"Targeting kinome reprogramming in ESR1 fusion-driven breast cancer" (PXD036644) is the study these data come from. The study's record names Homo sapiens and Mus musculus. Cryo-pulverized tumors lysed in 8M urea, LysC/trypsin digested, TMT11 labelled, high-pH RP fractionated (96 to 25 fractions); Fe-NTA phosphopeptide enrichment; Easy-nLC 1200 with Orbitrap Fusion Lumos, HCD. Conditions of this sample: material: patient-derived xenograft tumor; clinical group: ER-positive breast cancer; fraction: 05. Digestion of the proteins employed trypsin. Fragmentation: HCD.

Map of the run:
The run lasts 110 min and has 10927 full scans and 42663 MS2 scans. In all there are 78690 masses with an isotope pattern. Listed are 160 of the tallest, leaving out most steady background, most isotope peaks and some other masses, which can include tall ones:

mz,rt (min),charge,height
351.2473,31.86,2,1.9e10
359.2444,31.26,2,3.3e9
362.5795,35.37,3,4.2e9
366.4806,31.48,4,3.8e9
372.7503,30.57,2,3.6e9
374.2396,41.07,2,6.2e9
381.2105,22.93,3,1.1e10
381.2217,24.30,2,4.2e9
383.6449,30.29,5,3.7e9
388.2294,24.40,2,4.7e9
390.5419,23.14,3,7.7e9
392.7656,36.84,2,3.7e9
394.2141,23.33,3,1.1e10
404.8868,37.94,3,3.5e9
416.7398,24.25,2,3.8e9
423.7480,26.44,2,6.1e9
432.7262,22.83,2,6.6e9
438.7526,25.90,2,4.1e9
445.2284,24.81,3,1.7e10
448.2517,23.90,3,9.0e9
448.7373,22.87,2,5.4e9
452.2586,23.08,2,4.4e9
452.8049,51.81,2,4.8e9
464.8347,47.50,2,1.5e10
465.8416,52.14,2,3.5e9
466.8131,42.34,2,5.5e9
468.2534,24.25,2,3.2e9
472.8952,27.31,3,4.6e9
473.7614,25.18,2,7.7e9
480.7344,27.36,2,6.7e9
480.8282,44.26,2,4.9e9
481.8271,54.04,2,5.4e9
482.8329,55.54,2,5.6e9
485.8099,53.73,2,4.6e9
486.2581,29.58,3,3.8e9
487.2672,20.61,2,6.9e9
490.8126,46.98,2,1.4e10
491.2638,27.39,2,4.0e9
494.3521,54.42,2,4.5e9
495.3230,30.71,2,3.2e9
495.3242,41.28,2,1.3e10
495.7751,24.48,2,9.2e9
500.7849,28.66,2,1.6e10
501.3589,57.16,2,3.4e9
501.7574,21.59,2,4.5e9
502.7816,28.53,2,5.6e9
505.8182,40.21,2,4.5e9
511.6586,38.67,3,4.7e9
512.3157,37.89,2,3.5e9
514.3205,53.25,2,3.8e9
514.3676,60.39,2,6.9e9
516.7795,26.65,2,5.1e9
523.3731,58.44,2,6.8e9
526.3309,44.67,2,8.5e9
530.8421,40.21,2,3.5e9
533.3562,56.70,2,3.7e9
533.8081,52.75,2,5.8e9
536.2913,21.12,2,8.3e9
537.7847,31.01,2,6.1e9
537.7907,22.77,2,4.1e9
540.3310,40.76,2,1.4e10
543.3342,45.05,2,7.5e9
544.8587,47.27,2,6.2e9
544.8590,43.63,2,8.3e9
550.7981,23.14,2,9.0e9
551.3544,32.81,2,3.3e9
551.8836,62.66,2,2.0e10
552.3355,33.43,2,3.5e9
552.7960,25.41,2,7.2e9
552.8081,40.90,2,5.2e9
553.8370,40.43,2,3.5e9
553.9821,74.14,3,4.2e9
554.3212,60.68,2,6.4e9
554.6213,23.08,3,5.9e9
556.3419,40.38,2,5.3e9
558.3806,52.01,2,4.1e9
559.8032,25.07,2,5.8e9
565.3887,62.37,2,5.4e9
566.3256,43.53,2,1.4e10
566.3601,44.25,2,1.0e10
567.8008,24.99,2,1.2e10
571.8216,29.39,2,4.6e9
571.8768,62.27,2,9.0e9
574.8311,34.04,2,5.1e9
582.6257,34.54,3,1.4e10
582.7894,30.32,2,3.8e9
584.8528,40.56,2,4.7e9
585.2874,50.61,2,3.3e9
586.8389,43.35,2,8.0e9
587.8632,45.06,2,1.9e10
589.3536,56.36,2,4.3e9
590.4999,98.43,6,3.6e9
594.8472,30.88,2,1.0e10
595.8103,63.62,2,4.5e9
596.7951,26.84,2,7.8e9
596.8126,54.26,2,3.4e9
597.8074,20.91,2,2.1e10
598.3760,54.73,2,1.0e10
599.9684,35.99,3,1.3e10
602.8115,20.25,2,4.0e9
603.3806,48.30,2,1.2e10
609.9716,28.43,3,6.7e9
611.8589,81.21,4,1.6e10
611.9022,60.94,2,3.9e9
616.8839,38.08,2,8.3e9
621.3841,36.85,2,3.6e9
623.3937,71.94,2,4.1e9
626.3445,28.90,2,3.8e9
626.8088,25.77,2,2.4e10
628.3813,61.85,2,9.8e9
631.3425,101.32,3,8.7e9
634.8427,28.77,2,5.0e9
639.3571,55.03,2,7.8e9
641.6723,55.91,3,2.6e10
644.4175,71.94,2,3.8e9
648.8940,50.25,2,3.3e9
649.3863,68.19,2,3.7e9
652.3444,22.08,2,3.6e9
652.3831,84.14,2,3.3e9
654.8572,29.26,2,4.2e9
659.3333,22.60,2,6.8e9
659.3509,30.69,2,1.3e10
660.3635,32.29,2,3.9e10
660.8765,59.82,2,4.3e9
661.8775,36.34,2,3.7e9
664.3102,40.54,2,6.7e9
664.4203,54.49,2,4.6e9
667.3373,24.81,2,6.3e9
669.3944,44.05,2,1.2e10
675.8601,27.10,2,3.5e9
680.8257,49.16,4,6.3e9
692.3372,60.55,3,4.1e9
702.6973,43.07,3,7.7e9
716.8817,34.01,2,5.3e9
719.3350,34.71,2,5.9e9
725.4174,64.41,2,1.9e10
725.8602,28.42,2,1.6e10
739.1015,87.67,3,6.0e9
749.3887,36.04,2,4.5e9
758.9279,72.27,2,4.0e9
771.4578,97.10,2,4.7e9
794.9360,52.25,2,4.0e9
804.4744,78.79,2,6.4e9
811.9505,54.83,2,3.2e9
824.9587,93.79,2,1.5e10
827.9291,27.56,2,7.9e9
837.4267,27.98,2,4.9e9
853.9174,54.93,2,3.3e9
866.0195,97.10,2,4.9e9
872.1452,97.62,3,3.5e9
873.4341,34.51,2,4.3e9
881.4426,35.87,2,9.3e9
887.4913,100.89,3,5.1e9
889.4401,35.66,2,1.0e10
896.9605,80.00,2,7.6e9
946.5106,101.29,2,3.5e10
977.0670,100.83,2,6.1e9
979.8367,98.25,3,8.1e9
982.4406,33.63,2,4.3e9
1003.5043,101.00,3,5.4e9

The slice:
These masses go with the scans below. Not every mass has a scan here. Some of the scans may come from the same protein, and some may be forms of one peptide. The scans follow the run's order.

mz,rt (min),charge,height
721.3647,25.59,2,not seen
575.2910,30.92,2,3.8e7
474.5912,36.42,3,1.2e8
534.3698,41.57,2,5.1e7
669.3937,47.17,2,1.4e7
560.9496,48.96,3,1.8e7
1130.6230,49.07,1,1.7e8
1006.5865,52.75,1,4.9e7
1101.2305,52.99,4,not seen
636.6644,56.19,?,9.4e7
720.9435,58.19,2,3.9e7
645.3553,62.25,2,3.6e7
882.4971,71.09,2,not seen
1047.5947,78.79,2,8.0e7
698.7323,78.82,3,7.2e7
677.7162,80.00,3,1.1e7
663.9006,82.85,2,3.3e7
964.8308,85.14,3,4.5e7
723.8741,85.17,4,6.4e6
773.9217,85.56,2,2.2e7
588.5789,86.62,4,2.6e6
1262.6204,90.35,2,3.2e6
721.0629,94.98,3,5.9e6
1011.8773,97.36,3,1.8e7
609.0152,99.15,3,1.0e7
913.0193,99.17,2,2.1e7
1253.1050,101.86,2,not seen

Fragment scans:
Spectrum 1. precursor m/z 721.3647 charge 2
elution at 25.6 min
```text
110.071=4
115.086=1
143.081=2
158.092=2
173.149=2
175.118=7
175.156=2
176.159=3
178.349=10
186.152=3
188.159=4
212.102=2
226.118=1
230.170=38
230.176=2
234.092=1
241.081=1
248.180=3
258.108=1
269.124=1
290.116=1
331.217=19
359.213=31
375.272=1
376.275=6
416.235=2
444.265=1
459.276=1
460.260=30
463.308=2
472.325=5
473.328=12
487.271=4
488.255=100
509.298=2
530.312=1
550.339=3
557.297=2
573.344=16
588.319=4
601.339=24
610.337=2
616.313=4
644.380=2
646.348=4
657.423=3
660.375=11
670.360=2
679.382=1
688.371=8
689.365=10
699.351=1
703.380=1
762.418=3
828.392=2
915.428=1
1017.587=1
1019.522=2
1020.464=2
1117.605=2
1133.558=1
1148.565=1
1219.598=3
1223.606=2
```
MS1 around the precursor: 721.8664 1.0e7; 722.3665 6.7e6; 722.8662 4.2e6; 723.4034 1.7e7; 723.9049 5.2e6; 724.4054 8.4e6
Sequence: [+229.1629]-EGAEM[+15.9949]ESSK[+229.1629] (high, 99%)
Protein: Nucleotide exchange factor SIL1 (SIL1, Q9H173)
Assigned peaks: y1 at 376.275, y2 at 463.308, y3 at 550.339, y4 at 679.382, b1 at 359.213, b2 at 416.235, b3 at 487.271, b4 at 616.313, y5-CH4SO at 762.418, y8-CH4SO at 1019.522, b5-CH4SO at 699.351, b6-CH4SO at 828.392, b7-CH4SO at 915.428, a1 at 331.217, a3 at 459.276, a4 at 588.319, precursor-CH4SO^2 at 689.365, tag ion at 230.170

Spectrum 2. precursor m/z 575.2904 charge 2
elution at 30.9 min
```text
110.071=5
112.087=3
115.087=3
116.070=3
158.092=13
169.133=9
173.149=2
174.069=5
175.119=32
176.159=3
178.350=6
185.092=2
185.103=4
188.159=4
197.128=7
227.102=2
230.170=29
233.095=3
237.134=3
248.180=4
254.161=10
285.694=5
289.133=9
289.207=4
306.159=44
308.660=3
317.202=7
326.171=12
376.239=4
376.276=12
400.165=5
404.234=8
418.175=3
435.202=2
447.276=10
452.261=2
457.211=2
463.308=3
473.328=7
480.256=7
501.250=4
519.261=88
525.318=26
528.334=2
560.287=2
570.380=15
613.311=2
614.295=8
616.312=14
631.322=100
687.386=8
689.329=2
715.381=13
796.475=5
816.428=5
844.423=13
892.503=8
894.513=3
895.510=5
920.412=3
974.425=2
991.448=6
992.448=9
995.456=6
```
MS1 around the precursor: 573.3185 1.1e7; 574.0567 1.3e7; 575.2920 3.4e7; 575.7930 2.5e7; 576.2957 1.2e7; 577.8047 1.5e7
Sequence: [+229.1629]-SSDPVEMR (high, 99%)
Protein: Receptor-type tyrosine-protein phosphatase F (PTPRF, P10586)
Assigned peaks: y1 at 175.119, y2 at 306.159, y3 at 435.202, y5 at 631.322, b1 at 317.202, b2 at 404.234, b3 at 519.261, b4 at 616.312, b5 at 715.381, b6 at 844.423, y1-NH3 at 158.092, y2-NH3 at 289.133, y3-NH3 at 418.175, y5-H2O at 613.311, y5-NH3 at 614.295, b3-H2O at 501.250, a1 at 289.207, a2 at 376.239, a5 at 687.386, a6 at 816.428, internal PV-CO at 169.133, internal PV at 197.128, internal PVE at 326.171, internal PVEM at 457.211, imm(R-NH3) at 112.087, tag ion at 230.170

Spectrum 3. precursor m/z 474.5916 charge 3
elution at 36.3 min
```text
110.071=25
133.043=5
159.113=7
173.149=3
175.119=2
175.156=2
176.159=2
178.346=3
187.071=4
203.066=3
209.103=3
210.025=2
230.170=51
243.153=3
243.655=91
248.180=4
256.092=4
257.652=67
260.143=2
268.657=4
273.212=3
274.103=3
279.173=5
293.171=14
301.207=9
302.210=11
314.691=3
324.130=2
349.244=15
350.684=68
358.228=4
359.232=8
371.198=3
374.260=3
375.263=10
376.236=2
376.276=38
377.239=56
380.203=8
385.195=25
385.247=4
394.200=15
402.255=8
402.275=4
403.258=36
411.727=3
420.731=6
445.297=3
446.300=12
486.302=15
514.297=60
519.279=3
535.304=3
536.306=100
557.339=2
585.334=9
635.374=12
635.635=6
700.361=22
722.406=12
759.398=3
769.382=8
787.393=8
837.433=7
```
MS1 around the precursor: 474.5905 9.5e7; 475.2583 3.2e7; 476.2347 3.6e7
Sequence: [+229.1629]-FHADSVC[+57.0215]K[+229.1629] (high, 99%)
Protein: DET1- and DDB1-associated protein 1 (DDA1, Q9BW61)
Assigned peaks: y1 at 376.276, y2 at 536.306, y2^2 at 268.657, y3 at 635.374, y4 at 722.406, y5 at 837.433, b1 at 377.239, b2 at 514.297, b2^2 at 257.652, b3 at 585.334, b3^2 at 293.171, b4 at 700.361, b4^2 at 350.684, b5 at 787.393, b5^2 at 394.200, y2-NH3 at 519.279, y2-NH3^2 at 260.143, b5-H2O at 769.382, b5-H2O^2 at 385.195, a1 at 349.244, a2 at 486.302, a3 at 557.339, a5 at 759.398, internal AD at 187.071, internal DS at 203.066, internal HA at 209.103, internal ADS-H2O at 256.092, internal ADS at 274.103, internal HAD at 324.130, imm(H) at 110.071, imm(C(cam)) at 133.043, tag ion at 230.170

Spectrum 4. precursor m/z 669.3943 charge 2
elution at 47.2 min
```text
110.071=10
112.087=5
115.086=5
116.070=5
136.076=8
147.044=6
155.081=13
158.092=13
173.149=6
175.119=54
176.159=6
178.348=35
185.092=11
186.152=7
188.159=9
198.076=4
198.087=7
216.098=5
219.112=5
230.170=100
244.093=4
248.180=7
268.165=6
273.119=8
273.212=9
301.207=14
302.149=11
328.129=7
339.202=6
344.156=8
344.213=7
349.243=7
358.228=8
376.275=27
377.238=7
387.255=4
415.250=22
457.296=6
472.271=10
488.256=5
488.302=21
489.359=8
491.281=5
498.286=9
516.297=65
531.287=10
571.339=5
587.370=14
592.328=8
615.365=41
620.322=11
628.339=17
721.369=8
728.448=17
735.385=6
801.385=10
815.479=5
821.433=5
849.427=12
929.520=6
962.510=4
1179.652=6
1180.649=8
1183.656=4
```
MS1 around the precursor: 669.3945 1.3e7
Sequence: [+229.1629]-FNETQIK[+229.1629] (high, 98%)
Protein: Rho GTPase-activating protein 5 (ARHGAP5, Q13017)
Assigned peaks: y1 at 376.275, y2 at 489.359, b1 at 377.238, b2 at 491.281, b3 at 620.322, b4 at 721.369, b5 at 849.427, b6 at 962.510, y5-H2O^2 at 415.250, y6-H2O^2 at 472.271, a1 at 349.243, a3 at 592.328, a5 at 821.433, tag ion at 230.170

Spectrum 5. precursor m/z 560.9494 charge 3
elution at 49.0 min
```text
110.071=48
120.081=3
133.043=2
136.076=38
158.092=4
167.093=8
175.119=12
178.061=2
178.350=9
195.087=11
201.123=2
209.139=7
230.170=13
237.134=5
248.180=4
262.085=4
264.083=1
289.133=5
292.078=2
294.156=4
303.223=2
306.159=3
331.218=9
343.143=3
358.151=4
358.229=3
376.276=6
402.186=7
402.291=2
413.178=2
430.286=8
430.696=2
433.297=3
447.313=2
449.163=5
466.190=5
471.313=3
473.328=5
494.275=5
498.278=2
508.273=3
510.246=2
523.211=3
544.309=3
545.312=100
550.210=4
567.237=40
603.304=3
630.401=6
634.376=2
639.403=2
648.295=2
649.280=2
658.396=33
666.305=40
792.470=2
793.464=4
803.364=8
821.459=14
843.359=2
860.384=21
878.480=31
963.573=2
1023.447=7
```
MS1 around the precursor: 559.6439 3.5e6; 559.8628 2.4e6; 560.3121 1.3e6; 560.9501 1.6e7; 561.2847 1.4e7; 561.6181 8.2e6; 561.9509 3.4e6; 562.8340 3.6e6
Sequence: [+229.1629]-TVDIYGHVTC[+57.0215]MR (high, 99%)
Protein: Receptor-type tyrosine-protein phosphatase F (PTPRF, P10586)
Assigned peaks: y1 at 175.119, y2 at 306.159, y3 at 466.190, y4 at 567.237, y5 at 666.305, y6 at 803.364, y6^2 at 402.186, y7 at 860.384, y7^2 at 430.696, y8 at 1023.447, b1 at 331.218, b2 at 430.286, b3 at 545.312, b4 at 658.396, b5 at 821.459, b6 at 878.480, b7^2 at 508.273, y1-NH3 at 158.092, y2-NH3 at 289.133, y3-NH3 at 449.163, y4-NH3 at 550.210, y5-H2O at 648.295, y5-NH3 at 649.280, y7-NH3 at 843.359, a1 at 303.223, a2 at 402.291, a4 at 630.401, a5 at 793.464, internal GH-CO at 167.093, internal GH at 195.087, internal VT at 201.123, internal HV-CO at 209.139, internal HV at 237.134, internal TC[+57.0215] at 262.085, internal C[+57.0215]M-CO at 264.083, internal C[+57.0215]M at 292.078, internal GHV at 294.156, internal YGH at 358.151, imm(H) at 110.071, imm(C(cam)) at 133.043, imm(Y) at 136.076, tag ion at 230.170

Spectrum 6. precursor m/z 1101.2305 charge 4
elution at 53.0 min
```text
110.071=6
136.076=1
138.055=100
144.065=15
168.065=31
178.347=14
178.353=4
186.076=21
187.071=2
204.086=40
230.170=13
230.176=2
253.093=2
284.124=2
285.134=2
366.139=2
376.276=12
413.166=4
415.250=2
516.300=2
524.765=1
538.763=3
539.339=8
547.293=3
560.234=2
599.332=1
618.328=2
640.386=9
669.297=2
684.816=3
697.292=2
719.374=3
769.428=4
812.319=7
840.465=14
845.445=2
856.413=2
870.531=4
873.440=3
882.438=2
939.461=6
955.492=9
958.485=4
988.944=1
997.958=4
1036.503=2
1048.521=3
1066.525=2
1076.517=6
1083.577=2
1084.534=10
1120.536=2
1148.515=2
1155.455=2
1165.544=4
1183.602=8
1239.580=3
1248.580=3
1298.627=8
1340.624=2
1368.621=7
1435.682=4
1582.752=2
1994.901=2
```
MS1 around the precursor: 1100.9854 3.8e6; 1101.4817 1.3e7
Sequence: unidentified

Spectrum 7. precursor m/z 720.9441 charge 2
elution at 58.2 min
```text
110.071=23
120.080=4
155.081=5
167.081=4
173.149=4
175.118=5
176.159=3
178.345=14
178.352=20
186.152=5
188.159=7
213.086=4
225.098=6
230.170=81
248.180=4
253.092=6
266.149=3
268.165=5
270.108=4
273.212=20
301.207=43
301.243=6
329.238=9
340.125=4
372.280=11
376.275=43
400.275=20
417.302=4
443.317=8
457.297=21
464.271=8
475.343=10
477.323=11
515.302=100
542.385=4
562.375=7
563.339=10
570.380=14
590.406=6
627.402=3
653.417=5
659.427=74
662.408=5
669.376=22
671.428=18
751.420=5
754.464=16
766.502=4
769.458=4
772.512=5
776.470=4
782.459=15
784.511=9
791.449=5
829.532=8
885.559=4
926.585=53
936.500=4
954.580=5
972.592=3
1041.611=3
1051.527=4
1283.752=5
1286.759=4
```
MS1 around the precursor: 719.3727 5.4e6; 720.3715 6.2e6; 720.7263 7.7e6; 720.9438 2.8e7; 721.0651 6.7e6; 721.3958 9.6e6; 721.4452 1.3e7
Sequence: [+229.1629]-AVDPGLPSVK[+229.1629] (high, 99%)
Protein: Methyl-CpG-binding domain protein 1 (MBD1, Q9UIS9)
Assigned peaks: y1 at 376.275, y2 at 475.343, y3 at 562.375, y4 at 659.427, y5 at 772.512, y6 at 829.532, y7 at 926.585, y8 at 1041.611, b1 at 301.207, b2 at 400.275, b3 at 515.302, b5 at 669.376, b6 at 782.459, a1 at 273.212, a2 at 372.280, a6 at 754.464, internal PG at 155.081, internal DP at 213.086, internal PGL at 268.165, internal DPG at 270.108, tag ion at 230.170
Likely interfering peptide: [+229.1629]-VQITLTSHDC[+57.0215]GELTK[+229.1629] (3+), giving b2 at 457.297, y2 at 477.323, b3 at 570.380, y3 at 590.406, b4 at 671.428, y5 at 776.470, b5 at 784.511, b6 at 885.559, y6 at 936.500, b7 at 972.592, y7 at 1051.527

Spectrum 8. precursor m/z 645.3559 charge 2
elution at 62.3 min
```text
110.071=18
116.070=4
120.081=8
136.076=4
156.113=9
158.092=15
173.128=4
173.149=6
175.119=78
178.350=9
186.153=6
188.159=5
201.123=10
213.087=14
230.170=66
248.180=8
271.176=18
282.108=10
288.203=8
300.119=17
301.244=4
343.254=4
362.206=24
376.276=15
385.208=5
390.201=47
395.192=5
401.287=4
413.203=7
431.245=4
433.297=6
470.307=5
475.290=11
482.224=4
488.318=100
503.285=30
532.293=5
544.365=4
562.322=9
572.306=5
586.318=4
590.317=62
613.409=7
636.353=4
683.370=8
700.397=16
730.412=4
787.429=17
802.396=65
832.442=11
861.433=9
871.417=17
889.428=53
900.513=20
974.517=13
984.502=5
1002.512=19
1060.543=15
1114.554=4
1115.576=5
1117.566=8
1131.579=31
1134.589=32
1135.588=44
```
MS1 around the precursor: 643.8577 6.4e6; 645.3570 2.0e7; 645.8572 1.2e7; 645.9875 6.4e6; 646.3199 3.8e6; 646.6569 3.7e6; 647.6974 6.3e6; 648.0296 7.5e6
Sequence: [+229.1629]-C[+57.0215]LSPDSLLR (high, 99%)
Protein: F-box/LRR-repeat protein 18 (FBXL18, Q96ME1)
Assigned peaks: y1 at 175.119, y2 at 288.203, y3 at 401.287, y4 at 488.318, y6 at 700.397, y7 at 787.429, y8 at 900.513, b1 at 390.201, b2 at 503.285, b3 at 590.317, b5 at 802.396, b6 at 889.428, b7 at 1002.512, y1-NH3 at 158.092, y2-NH3 at 271.176, y4-H2O at 470.307, y5-NH3 at 586.318, y6-NH3 at 683.370, b3-H2O at 572.306, b6-H2O at 871.417, b7-H2O at 984.502, a1 at 362.206, a2 at 475.290, a3 at 562.322, a6 at 861.433, a7 at 974.517, precursor-H2O^2 at 636.353, internal LS-CO at 173.128, internal LS at 201.123, internal PD at 213.087, internal SPD-H2O at 282.108, internal SPD at 300.119, internal LSPD at 413.203, tag ion at 230.170

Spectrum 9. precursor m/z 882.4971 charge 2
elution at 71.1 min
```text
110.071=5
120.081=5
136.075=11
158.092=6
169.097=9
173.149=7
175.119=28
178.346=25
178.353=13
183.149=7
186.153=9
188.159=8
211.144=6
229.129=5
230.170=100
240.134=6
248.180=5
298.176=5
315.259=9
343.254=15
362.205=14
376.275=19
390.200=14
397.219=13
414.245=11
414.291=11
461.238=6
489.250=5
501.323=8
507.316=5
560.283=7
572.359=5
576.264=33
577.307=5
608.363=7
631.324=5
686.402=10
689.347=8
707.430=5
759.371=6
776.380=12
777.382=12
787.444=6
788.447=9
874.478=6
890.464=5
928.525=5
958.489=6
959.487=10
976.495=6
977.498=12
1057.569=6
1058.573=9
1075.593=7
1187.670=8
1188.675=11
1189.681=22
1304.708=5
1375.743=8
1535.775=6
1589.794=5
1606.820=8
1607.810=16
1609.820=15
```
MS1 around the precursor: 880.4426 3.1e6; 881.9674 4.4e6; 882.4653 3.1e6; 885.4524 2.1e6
Sequence: [+229.1629]-LASANLEEVTMK[+229.1629] (high, 99%)
Protein: Protein DEK (DEK, P35659)
Assigned peaks: y1 at 376.275, y2 at 507.316, y3 at 608.363, y4 at 707.430, b1 at 343.254, b2 at 414.291, b3 at 501.323, b4 at 572.359, b5 at 686.402, b7 at 928.525, b8 at 1057.569, a1 at 315.259, tag ion at 230.170

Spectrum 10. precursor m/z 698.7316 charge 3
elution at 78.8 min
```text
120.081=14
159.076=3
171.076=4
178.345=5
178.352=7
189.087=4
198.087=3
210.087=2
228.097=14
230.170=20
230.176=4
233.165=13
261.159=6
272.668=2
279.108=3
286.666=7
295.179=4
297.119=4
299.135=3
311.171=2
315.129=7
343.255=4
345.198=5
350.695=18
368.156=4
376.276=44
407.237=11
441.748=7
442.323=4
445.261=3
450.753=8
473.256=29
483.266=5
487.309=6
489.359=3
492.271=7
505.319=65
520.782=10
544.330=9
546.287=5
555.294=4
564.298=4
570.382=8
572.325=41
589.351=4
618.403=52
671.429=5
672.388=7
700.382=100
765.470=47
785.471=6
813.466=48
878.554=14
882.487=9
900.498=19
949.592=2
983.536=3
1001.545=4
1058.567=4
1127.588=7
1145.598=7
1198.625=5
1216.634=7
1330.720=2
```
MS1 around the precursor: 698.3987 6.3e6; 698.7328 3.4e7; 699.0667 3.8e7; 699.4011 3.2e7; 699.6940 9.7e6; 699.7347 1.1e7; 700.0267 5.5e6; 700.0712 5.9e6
Sequence: [+229.1629]-DQVQISTGSALFIEK[+229.1629] (high, 99%)
Protein: Serine protease inhibitor A3N (Serpina3n, Q91WP6, Mus musculus)
Assigned peaks: y1 at 376.276, y2 at 505.319, y3 at 618.403, y4 at 765.470, y5 at 878.554, y6 at 949.592, b1 at 345.198, b2 at 473.256, b3 at 572.325, b4 at 700.382, b5 at 813.466, b6 at 900.498, b7 at 1001.545, b8 at 1058.567, b9 at 1145.598, b10 at 1216.634, y2-H2O at 487.309, b3-NH3 at 555.294, b6-H2O at 882.487, b7-H2O at 983.536, b9-H2O at 1127.588, b10-H2O at 1198.625, a2 at 445.261, a3 at 544.330, a4 at 672.388, a5 at 785.471, internal TG at 159.076, internal ST-H2O at 171.076, internal ST at 189.087, internal LF-CO at 233.165, internal LF at 261.159, imm(F) at 120.081, tag ion at 230.170

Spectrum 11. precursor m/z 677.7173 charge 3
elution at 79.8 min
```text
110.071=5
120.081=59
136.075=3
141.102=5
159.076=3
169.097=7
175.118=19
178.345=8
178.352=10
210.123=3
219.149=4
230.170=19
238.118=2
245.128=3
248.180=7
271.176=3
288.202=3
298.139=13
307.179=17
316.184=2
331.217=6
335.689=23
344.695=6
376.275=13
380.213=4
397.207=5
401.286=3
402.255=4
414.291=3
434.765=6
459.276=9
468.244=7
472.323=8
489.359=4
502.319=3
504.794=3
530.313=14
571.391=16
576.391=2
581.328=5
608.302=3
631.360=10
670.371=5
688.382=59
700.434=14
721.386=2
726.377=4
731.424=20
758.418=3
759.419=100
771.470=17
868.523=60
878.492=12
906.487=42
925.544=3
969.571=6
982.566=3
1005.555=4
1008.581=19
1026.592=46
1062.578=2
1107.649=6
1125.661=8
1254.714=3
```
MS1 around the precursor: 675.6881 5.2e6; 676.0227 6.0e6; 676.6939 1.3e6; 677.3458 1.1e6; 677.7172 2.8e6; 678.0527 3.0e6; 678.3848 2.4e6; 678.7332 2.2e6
Sequence: [+229.1629]-TAGATGAFVGTPAEVALIR (high, 99%)
Protein: Mitochondrial 2-oxoglutarate/malate carrier protein (SLC25A11, Q02978)
Assigned peaks: y1 at 175.118, y2 at 288.202, y3 at 401.286, y4 at 472.323, y5 at 571.391, y6 at 700.434, y7 at 771.470, y8 at 868.523, y8^2 at 434.765, y9 at 969.571, y10 at 1026.592, y11 at 1125.661, b1 at 331.217, b2 at 402.255, b3 at 459.276, b4 at 530.313, b5 at 631.360, b6 at 688.382, b7 at 759.419, b8 at 906.487, b9 at 1005.555, b10 at 1062.578, y2-NH3 at 271.176, y10-H2O at 1008.581, y10-H2O^2 at 504.794, y11-H2O at 1107.649, y12-H2O at 1254.714, b6-H2O at 670.371, a4 at 502.319, a7 at 731.424, a8 at 878.492, internal PA-CO at 141.102, internal TG at 159.076, internal PA at 169.097, internal PAE at 298.139, internal PAEV at 397.207, internal PAEVA at 468.244, internal PAEVAL at 581.328, imm(F) at 120.081, tag ion at 230.170

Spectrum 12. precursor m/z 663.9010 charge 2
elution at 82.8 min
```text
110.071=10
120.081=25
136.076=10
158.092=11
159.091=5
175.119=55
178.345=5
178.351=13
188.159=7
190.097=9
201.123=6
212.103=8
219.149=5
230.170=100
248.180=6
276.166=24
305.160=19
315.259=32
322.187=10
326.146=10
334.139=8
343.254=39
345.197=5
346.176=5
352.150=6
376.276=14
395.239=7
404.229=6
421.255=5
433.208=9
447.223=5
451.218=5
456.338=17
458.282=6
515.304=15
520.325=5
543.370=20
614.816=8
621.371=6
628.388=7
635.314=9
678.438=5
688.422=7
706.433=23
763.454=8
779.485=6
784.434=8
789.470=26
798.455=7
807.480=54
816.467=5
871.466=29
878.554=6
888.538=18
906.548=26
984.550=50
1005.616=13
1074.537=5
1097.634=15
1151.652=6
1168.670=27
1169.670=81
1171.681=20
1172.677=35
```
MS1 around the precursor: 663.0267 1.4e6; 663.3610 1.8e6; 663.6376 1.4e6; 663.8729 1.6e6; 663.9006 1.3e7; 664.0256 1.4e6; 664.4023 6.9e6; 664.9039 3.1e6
Sequence: [+229.1629]-IISYTVVFR (high, 99%)
Protein: Receptor-type tyrosine-protein phosphatase F (PTPRF, P10586)
Assigned peaks: y1 at 175.119, y2 at 322.187, y3 at 421.255, y4 at 520.325, y5 at 621.371, y6 at 784.434, y7 at 871.466, y8 at 984.550, b1 at 343.254, b2 at 456.338, b3 at 543.370, b4 at 706.433, b5 at 807.480, b6 at 906.548, b7 at 1005.616, y1-NH3 at 158.092, y2-NH3 at 305.160, y3-NH3 at 404.229, b4-H2O at 688.422, b5-H2O at 789.470, b6-H2O at 888.538, a1 at 315.259, a4 at 678.438, a5 at 779.485, a6 at 878.554, internal IS at 201.123, internal SYT-H2O at 334.139, internal SYT at 352.150, internal SYTV at 451.218, imm(F) at 120.081, imm(Y) at 136.076, tag ion at 230.170

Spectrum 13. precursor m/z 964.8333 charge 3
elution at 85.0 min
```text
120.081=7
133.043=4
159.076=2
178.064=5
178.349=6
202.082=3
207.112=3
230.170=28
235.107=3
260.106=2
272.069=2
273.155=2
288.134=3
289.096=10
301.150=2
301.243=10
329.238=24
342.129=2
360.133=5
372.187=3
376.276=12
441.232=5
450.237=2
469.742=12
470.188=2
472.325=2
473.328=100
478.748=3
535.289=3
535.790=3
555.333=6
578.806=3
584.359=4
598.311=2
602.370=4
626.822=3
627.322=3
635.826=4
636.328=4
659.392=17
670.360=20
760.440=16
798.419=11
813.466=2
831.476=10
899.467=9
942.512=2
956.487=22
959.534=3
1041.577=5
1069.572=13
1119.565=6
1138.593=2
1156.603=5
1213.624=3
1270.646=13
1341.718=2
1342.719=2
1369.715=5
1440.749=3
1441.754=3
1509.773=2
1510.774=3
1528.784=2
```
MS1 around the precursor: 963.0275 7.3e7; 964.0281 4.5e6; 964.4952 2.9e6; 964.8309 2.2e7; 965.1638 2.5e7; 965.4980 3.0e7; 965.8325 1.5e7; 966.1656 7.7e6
Sequence: [+229.1629]-VPEDQTGLSGGVASFVC[+57.0215]QATGEPK[+229.1629] (high, 99%)
Protein: Receptor-type tyrosine-protein phosphatase F (PTPRF, P10586)
Assigned peaks: y1 at 376.276, y2 at 473.328, y3 at 602.370, y4 at 659.392, y5 at 760.440, y6 at 831.476, y7 at 959.534, y8 at 1119.565, b1 at 329.238, b3 at 555.333, b4 at 670.360, b5 at 798.419, b6 at 899.467, b7 at 956.487, b8 at 1069.572, b9 at 1156.603, b10 at 1213.624, b11 at 1270.646, b12 at 1369.715, b13 at 1440.749, y3-H2O at 584.359, y6-H2O at 813.466, y7-NH3 at 942.512, b9-H2O at 1138.593, b14-H2O at 1509.773, a1 at 301.243, a8 at 1041.577, a12 at 1341.718, internal TG at 159.076, internal SGG at 202.082, internal SF-CO at 207.112, internal SF at 235.107, internal VC[+57.0215] at 260.106, internal C[+57.0215]Q at 289.096, internal QAT at 301.150, internal PED at 342.129, internal C[+57.0215]QA at 360.133, internal PEDQ at 470.188, imm(F) at 120.081, imm(C(cam)) at 133.043, tag ion at 230.170, a12 iso1 at 1342.719, b13 iso1 at 1441.754, b14-H2O iso1 at 1510.774

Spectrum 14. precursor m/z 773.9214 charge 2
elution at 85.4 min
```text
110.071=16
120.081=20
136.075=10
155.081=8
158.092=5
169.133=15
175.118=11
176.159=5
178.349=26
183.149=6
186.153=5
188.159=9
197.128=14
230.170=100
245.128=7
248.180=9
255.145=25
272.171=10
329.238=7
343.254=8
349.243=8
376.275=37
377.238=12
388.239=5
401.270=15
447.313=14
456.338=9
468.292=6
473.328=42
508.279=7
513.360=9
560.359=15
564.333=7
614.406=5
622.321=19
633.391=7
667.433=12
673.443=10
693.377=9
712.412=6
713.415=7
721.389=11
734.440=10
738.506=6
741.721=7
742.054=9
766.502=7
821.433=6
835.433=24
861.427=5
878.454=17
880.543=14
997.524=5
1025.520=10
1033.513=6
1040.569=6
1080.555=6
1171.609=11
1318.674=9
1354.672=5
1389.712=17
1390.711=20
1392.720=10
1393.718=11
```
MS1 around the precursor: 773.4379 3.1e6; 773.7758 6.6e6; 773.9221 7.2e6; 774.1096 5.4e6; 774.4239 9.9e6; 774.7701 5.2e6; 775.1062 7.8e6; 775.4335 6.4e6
Sequence: [+229.1629]-FMNVNPFPVPR (high, 99%)
Protein: Evolutionarily conserved signaling intermediate in Toll pathway, mitochondrial (ECSIT, Q9BQ95)
Assigned peaks: y1 at 175.118, y2 at 272.171, y4 at 468.292, y6 at 712.412, b1 at 377.238, b2 at 508.279, b3 at 622.321, b4 at 721.389, b5 at 835.433, y1-NH3 at 158.092, y2-NH3 at 255.145, a1 at 349.243, imm(F) at 120.081, tag ion at 230.170

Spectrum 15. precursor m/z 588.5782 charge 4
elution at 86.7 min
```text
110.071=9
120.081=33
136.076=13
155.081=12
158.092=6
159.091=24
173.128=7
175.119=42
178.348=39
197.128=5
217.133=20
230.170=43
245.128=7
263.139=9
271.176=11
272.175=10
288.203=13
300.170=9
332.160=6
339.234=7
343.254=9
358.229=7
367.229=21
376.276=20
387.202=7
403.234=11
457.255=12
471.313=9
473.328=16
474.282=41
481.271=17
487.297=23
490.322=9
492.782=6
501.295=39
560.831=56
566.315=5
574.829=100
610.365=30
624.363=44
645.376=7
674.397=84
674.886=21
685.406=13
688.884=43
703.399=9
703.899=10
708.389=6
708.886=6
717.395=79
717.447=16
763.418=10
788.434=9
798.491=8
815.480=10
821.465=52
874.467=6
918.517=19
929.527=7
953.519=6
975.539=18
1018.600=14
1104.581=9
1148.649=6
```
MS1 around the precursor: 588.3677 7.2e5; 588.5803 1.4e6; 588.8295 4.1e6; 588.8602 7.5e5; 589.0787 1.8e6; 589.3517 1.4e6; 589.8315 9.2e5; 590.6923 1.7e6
Sequence: [+229.1629]-HNPARPVFVEGPFSLWLR (high, 99%)
Protein: Evolutionarily conserved signaling intermediate in Toll pathway, mitochondrial (ECSIT, Q9BQ95)
Assigned peaks: y1 at 175.119, y2 at 288.203, y3 at 474.282, y5 at 674.397, y6 at 821.465, y7 at 918.517, y8 at 975.539, y9 at 1104.581, b1 at 367.229, b2 at 481.271, b5^2 at 403.234, b7^2 at 501.295, b8 at 1148.649, b8^2 at 574.829, b9^2 at 624.363, b10^2 at 688.884, b11^2 at 717.395, y1-NH3 at 158.092, y2-NH3 at 271.176, y3-NH3 at 457.255, b5-NH3 at 788.434, b7-NH3^2 at 492.782, b8-NH3^2 at 566.315, b11-H2O^2 at 708.389, b11-NH3^2 at 708.886, a1 at 339.234, internal GP at 155.081, internal PV at 197.128, internal PF-CO at 217.133, internal PF at 245.128, internal LW-CO at 272.175, internal LW at 300.170, internal PFS at 332.160, internal SLW at 387.202, imm(H) at 110.071, imm(F) at 120.081, imm(W) at 159.091, tag ion at 230.170

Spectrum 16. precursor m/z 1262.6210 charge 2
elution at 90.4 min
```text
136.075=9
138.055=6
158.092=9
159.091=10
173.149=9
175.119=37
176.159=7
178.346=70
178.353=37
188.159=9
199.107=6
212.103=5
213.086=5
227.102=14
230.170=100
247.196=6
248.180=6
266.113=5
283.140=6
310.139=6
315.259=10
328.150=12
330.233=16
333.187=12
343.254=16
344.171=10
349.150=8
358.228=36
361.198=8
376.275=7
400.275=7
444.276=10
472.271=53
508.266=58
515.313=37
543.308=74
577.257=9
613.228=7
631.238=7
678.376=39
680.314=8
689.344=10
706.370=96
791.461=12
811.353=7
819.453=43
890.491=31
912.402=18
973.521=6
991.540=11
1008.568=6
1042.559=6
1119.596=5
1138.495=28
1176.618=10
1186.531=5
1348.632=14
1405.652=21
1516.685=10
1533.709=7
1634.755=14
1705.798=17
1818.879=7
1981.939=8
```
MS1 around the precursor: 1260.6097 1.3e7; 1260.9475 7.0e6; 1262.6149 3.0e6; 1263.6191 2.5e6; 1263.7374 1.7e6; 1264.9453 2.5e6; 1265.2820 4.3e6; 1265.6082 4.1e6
Sequence: [+229.1629]-QNAYIATQGPLPETMGDFWR (high, 99%)
Protein: Receptor-type tyrosine-protein phosphatase F (PTPRF, P10586)
Assigned peaks: y1 at 175.119, y2 at 361.198, y3 at 508.266, y5 at 680.314, y6 at 811.353, y7 at 912.402, y9 at 1138.495, y11 at 1348.632, y12 at 1405.652, y13 at 1533.709, y14 at 1634.755, y15 at 1705.798, y16 at 1818.879, y17 at 1981.939, b1 at 358.228, b2 at 472.271, b3 at 543.308, b4 at 706.370, b5 at 819.453, b6 at 890.491, b7 at 991.540, b8 at 1119.596, b9 at 1176.618, y1-NH3 at 158.092, y2-NH3 at 344.171, y13-NH3 at 1516.685, b4-NH3 at 689.344, b7-H2O at 973.521, a1 at 330.233, a2 at 444.276, a3 at 515.313, a4 at 678.376, a5 at 791.461, internal PE-CO at 199.107, internal PE at 227.102, internal QGP at 283.140, internal PET-H2O at 310.139, internal PET at 328.150, internal NAY at 349.150, internal PETMGD at 631.238, imm(Y) at 136.075, imm(W) at 159.091, tag ion at 230.170

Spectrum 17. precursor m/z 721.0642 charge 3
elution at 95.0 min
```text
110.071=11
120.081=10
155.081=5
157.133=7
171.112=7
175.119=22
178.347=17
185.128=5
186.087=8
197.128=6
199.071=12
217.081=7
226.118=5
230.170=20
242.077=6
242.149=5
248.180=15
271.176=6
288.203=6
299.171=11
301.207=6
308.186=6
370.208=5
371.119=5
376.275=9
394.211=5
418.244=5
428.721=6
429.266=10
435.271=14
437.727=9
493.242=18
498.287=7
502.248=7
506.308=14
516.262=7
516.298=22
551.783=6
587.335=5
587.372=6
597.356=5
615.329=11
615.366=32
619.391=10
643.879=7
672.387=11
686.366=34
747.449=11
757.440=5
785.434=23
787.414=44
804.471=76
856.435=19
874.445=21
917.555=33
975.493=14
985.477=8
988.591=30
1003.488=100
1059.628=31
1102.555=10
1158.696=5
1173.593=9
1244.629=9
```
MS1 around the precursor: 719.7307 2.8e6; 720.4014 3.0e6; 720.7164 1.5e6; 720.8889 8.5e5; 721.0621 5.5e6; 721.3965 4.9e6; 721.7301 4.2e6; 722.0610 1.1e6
Sequence: [+229.1629]-AQSVGDSEVAAIGQLAFLR (high, 99%)
Protein: F-box/LRR-repeat protein 18 (FBXL18, Q96ME1)
Assigned peaks: y1 at 175.119, y2 at 288.203, y3 at 435.271, y4 at 506.308, y5 at 619.391, y6 at 747.449, y7 at 804.471, y8 at 917.555, y9 at 988.591, y10 at 1059.628, y11 at 1158.696, b1 at 301.207, b2 at 429.266, b3 at 516.298, b4 at 615.366, b5 at 672.387, b6 at 787.414, b7 at 874.445, b8 at 1003.488, b9 at 1102.555, b10 at 1173.593, b11 at 1244.629, y2-NH3 at 271.176, y3-NH3 at 418.244, b3-H2O at 498.287, b4-H2O at 597.356, b7-H2O at 856.435, b8-H2O at 985.477, a4 at 587.372, a8 at 975.493, internal AI-CO at 157.133, internal VA at 171.112, internal AI at 185.128, internal GQ at 186.087, internal SE-H2O at 199.071, internal SE at 217.081, internal QL at 242.149, internal IGQ at 299.171, internal AIGQ at 370.208, imm(F) at 120.081, tag ion at 230.170

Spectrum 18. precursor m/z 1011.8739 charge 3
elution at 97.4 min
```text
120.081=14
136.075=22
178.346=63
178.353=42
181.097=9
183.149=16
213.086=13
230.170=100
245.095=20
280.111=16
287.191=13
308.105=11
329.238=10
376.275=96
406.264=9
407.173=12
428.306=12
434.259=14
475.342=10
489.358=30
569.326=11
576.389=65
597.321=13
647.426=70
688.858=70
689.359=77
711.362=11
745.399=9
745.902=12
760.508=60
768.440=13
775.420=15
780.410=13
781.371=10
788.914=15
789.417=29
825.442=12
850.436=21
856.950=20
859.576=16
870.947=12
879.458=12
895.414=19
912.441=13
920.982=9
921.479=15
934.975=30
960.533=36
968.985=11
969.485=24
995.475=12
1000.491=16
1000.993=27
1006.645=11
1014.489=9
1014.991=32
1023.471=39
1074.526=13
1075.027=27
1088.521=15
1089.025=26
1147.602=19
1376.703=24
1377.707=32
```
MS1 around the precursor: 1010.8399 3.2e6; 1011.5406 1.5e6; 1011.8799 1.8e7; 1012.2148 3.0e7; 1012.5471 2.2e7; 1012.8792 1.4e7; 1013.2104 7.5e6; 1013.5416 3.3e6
Sequence: [+229.1629]-GFYNRPLSPDLSYQC[+57.0215]FVLASLK[+229.1629] (high, 99%)
Protein: Receptor-type tyrosine-protein phosphatase F (PTPRF, P10586)
Assigned peaks: y1 at 376.275, y2 at 489.358, y3 at 576.389, y4 at 647.426, y5 at 760.508, y6 at 859.576, y7 at 1006.645, b1 at 287.191, b2 at 434.259, b3 at 597.321, b4 at 711.362, b10 at 1376.703, b10^2 at 688.858, b11^2 at 745.399, b12^2 at 788.914, b15^2 at 1014.489, b5-NH3 at 850.436, b8-NH3 at 1147.602, a2 at 406.264, a3 at 569.326, internal PD at 213.086, internal C[+57.0215]F-CO at 280.111, internal C[+57.0215]F at 308.105, internal C[+57.0215]FV at 407.173, imm(F) at 120.081, imm(Y) at 136.075, tag ion at 230.170, b10^2 iso1 at 689.359, b11^2 iso1 at 745.902, b10 iso1 at 1377.707

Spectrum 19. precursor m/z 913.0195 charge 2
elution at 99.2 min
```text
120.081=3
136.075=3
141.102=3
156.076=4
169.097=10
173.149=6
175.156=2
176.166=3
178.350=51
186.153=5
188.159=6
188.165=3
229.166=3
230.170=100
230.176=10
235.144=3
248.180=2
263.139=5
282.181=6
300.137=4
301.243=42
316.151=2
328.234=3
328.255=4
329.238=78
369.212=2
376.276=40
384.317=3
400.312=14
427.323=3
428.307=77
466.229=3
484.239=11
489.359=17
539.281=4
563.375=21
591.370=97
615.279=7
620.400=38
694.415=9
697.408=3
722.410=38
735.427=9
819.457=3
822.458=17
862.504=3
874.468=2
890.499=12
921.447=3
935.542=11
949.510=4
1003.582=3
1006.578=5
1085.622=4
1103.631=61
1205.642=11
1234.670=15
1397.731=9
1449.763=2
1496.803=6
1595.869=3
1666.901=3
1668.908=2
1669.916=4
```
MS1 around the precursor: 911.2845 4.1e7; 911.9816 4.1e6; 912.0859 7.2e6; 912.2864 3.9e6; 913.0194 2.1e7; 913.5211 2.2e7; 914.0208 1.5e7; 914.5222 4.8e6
Sequence: [+229.1629]-VVYMPALSDMLK[+229.1629] (high, 99%)
Protein: F-box/LRR-repeat protein 18 (FBXL18, Q96ME1)
Assigned peaks: y1 at 376.276, y2 at 489.359, y3 at 620.400, y4 at 735.427, y5 at 822.458, y6 at 935.542, y7 at 1006.578, y8 at 1103.631, y9 at 1234.670, y10 at 1397.731, y11 at 1496.803, b1 at 329.238, b2 at 428.307, b3 at 591.370, b4 at 722.410, b5 at 819.457, b6 at 890.499, b7 at 1003.582, b9 at 1205.642, b11 at 1449.763, y8-H2O at 1085.622, a1 at 301.243, a2 at 400.312, a3 at 563.375, a4 at 694.415, a6 at 862.504, internal PA-CO at 141.102, internal PA at 169.097, internal VY-CO at 235.144, internal VY at 263.139, internal PAL at 282.181, internal MPA at 300.137, internal LSD at 316.151, internal PALS at 369.212, internal PALSD at 484.239, internal PALSDM at 615.279, imm(Y) at 136.075, tag ion at 230.170

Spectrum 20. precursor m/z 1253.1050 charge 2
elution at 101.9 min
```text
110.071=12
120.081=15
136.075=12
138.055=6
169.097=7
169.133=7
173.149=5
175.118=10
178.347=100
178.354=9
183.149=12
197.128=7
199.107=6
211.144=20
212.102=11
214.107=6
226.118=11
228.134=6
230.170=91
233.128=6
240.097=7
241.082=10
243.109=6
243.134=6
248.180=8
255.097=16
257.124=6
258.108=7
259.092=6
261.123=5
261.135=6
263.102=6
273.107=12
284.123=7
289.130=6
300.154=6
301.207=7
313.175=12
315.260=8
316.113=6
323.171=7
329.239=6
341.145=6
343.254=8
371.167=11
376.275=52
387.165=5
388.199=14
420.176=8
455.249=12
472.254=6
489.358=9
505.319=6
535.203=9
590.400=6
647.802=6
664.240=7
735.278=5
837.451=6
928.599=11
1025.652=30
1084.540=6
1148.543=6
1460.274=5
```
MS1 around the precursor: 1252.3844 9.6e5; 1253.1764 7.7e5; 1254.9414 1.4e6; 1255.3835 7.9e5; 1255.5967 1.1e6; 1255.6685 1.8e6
Sequence: no peptide assigned

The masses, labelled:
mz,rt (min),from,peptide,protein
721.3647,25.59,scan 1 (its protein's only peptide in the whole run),[+229.1629]-EGAEM[+15.9949]ESSK[+229.1629],SIL1 (rests on one peptide)
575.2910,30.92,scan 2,[+229.1629]-SSDPVEMR,PTPRF
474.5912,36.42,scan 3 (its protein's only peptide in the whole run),[+229.1629]-FHADSVC[+57.0215]K[+229.1629],DDA1 (rests on one peptide)
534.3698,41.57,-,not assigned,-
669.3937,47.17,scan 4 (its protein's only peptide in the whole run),[+229.1629]-FNETQIK[+229.1629],ARHGAP5 (rests on one peptide)
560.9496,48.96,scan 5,[+229.1629]-TVDIYGHVTC[+57.0215]MR,PTPRF
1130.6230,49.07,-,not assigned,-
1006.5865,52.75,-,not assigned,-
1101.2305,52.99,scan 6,not assigned,-
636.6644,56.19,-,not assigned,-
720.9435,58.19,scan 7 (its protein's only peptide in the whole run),[+229.1629]-AVDPGLPSVK[+229.1629],MBD1 (rests on one peptide)
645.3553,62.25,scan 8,[+229.1629]-C[+57.0215]LSPDSLLR,FBXL18
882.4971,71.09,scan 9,[+229.1629]-LASANLEEVTMK[+229.1629],DEK
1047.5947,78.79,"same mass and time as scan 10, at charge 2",[+229.1629]-DQVQISTGSALFIEK[+229.1629],Serpina3n
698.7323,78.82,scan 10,[+229.1629]-DQVQISTGSALFIEK[+229.1629],Serpina3n
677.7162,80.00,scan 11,[+229.1629]-TAGATGAFVGTPAEVALIR,SLC25A11
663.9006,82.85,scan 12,[+229.1629]-IISYTVVFR,PTPRF
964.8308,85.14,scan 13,[+229.1629]-VPEDQTGLSGGVASFVC[+57.0215]QATGEPK[+229.1629],PTPRF
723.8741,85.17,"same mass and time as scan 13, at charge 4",[+229.1629]-VPEDQTGLSGGVASFVC[+57.0215]QATGEPK[+229.1629],PTPRF
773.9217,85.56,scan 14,[+229.1629]-FMNVNPFPVPR,ECSIT
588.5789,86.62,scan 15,[+229.1629]-HNPARPVFVEGPFSLWLR,ECSIT
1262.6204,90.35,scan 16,[+229.1629]-QNAYIATQGPLPETMGDFWR,PTPRF
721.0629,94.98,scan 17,[+229.1629]-AQSVGDSEVAAIGQLAFLR,FBXL18
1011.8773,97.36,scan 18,[+229.1629]-GFYNRPLSPDLSYQC[+57.0215]FVLASLK[+229.1629],PTPRF
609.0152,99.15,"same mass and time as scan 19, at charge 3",[+229.1629]-VVYMPALSDMLK[+229.1629],FBXL18
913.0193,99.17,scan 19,[+229.1629]-VVYMPALSDMLK[+229.1629],FBXL18
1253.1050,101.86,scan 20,not assigned,-

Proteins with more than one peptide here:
- Scans 2, 5, 12, 13, 16 and 18: 6 peptides of Receptor-type tyrosine-protein phosphatase F (PTPRF, P10586). These scans cover residues 38-61, 948-956, 1208-1229, 1310-1317, 1417-1436 and 1573-1584 of its 1907 residues.
- Scans 8, 17 and 19: 3 peptides of F-box/LRR-repeat protein 18 (FBXL18, Q96ME1). These scans cover residues 356-364, 516-534 and 574-585 of its 718 residues.
- Scans 14 and 15: 2 peptides of Evolutionarily conserved signaling intermediate in Toll pathway, mitochondrial (ECSIT, Q9BQ95). These scans cover residues 207-217 and 279-296 of its 431 residues.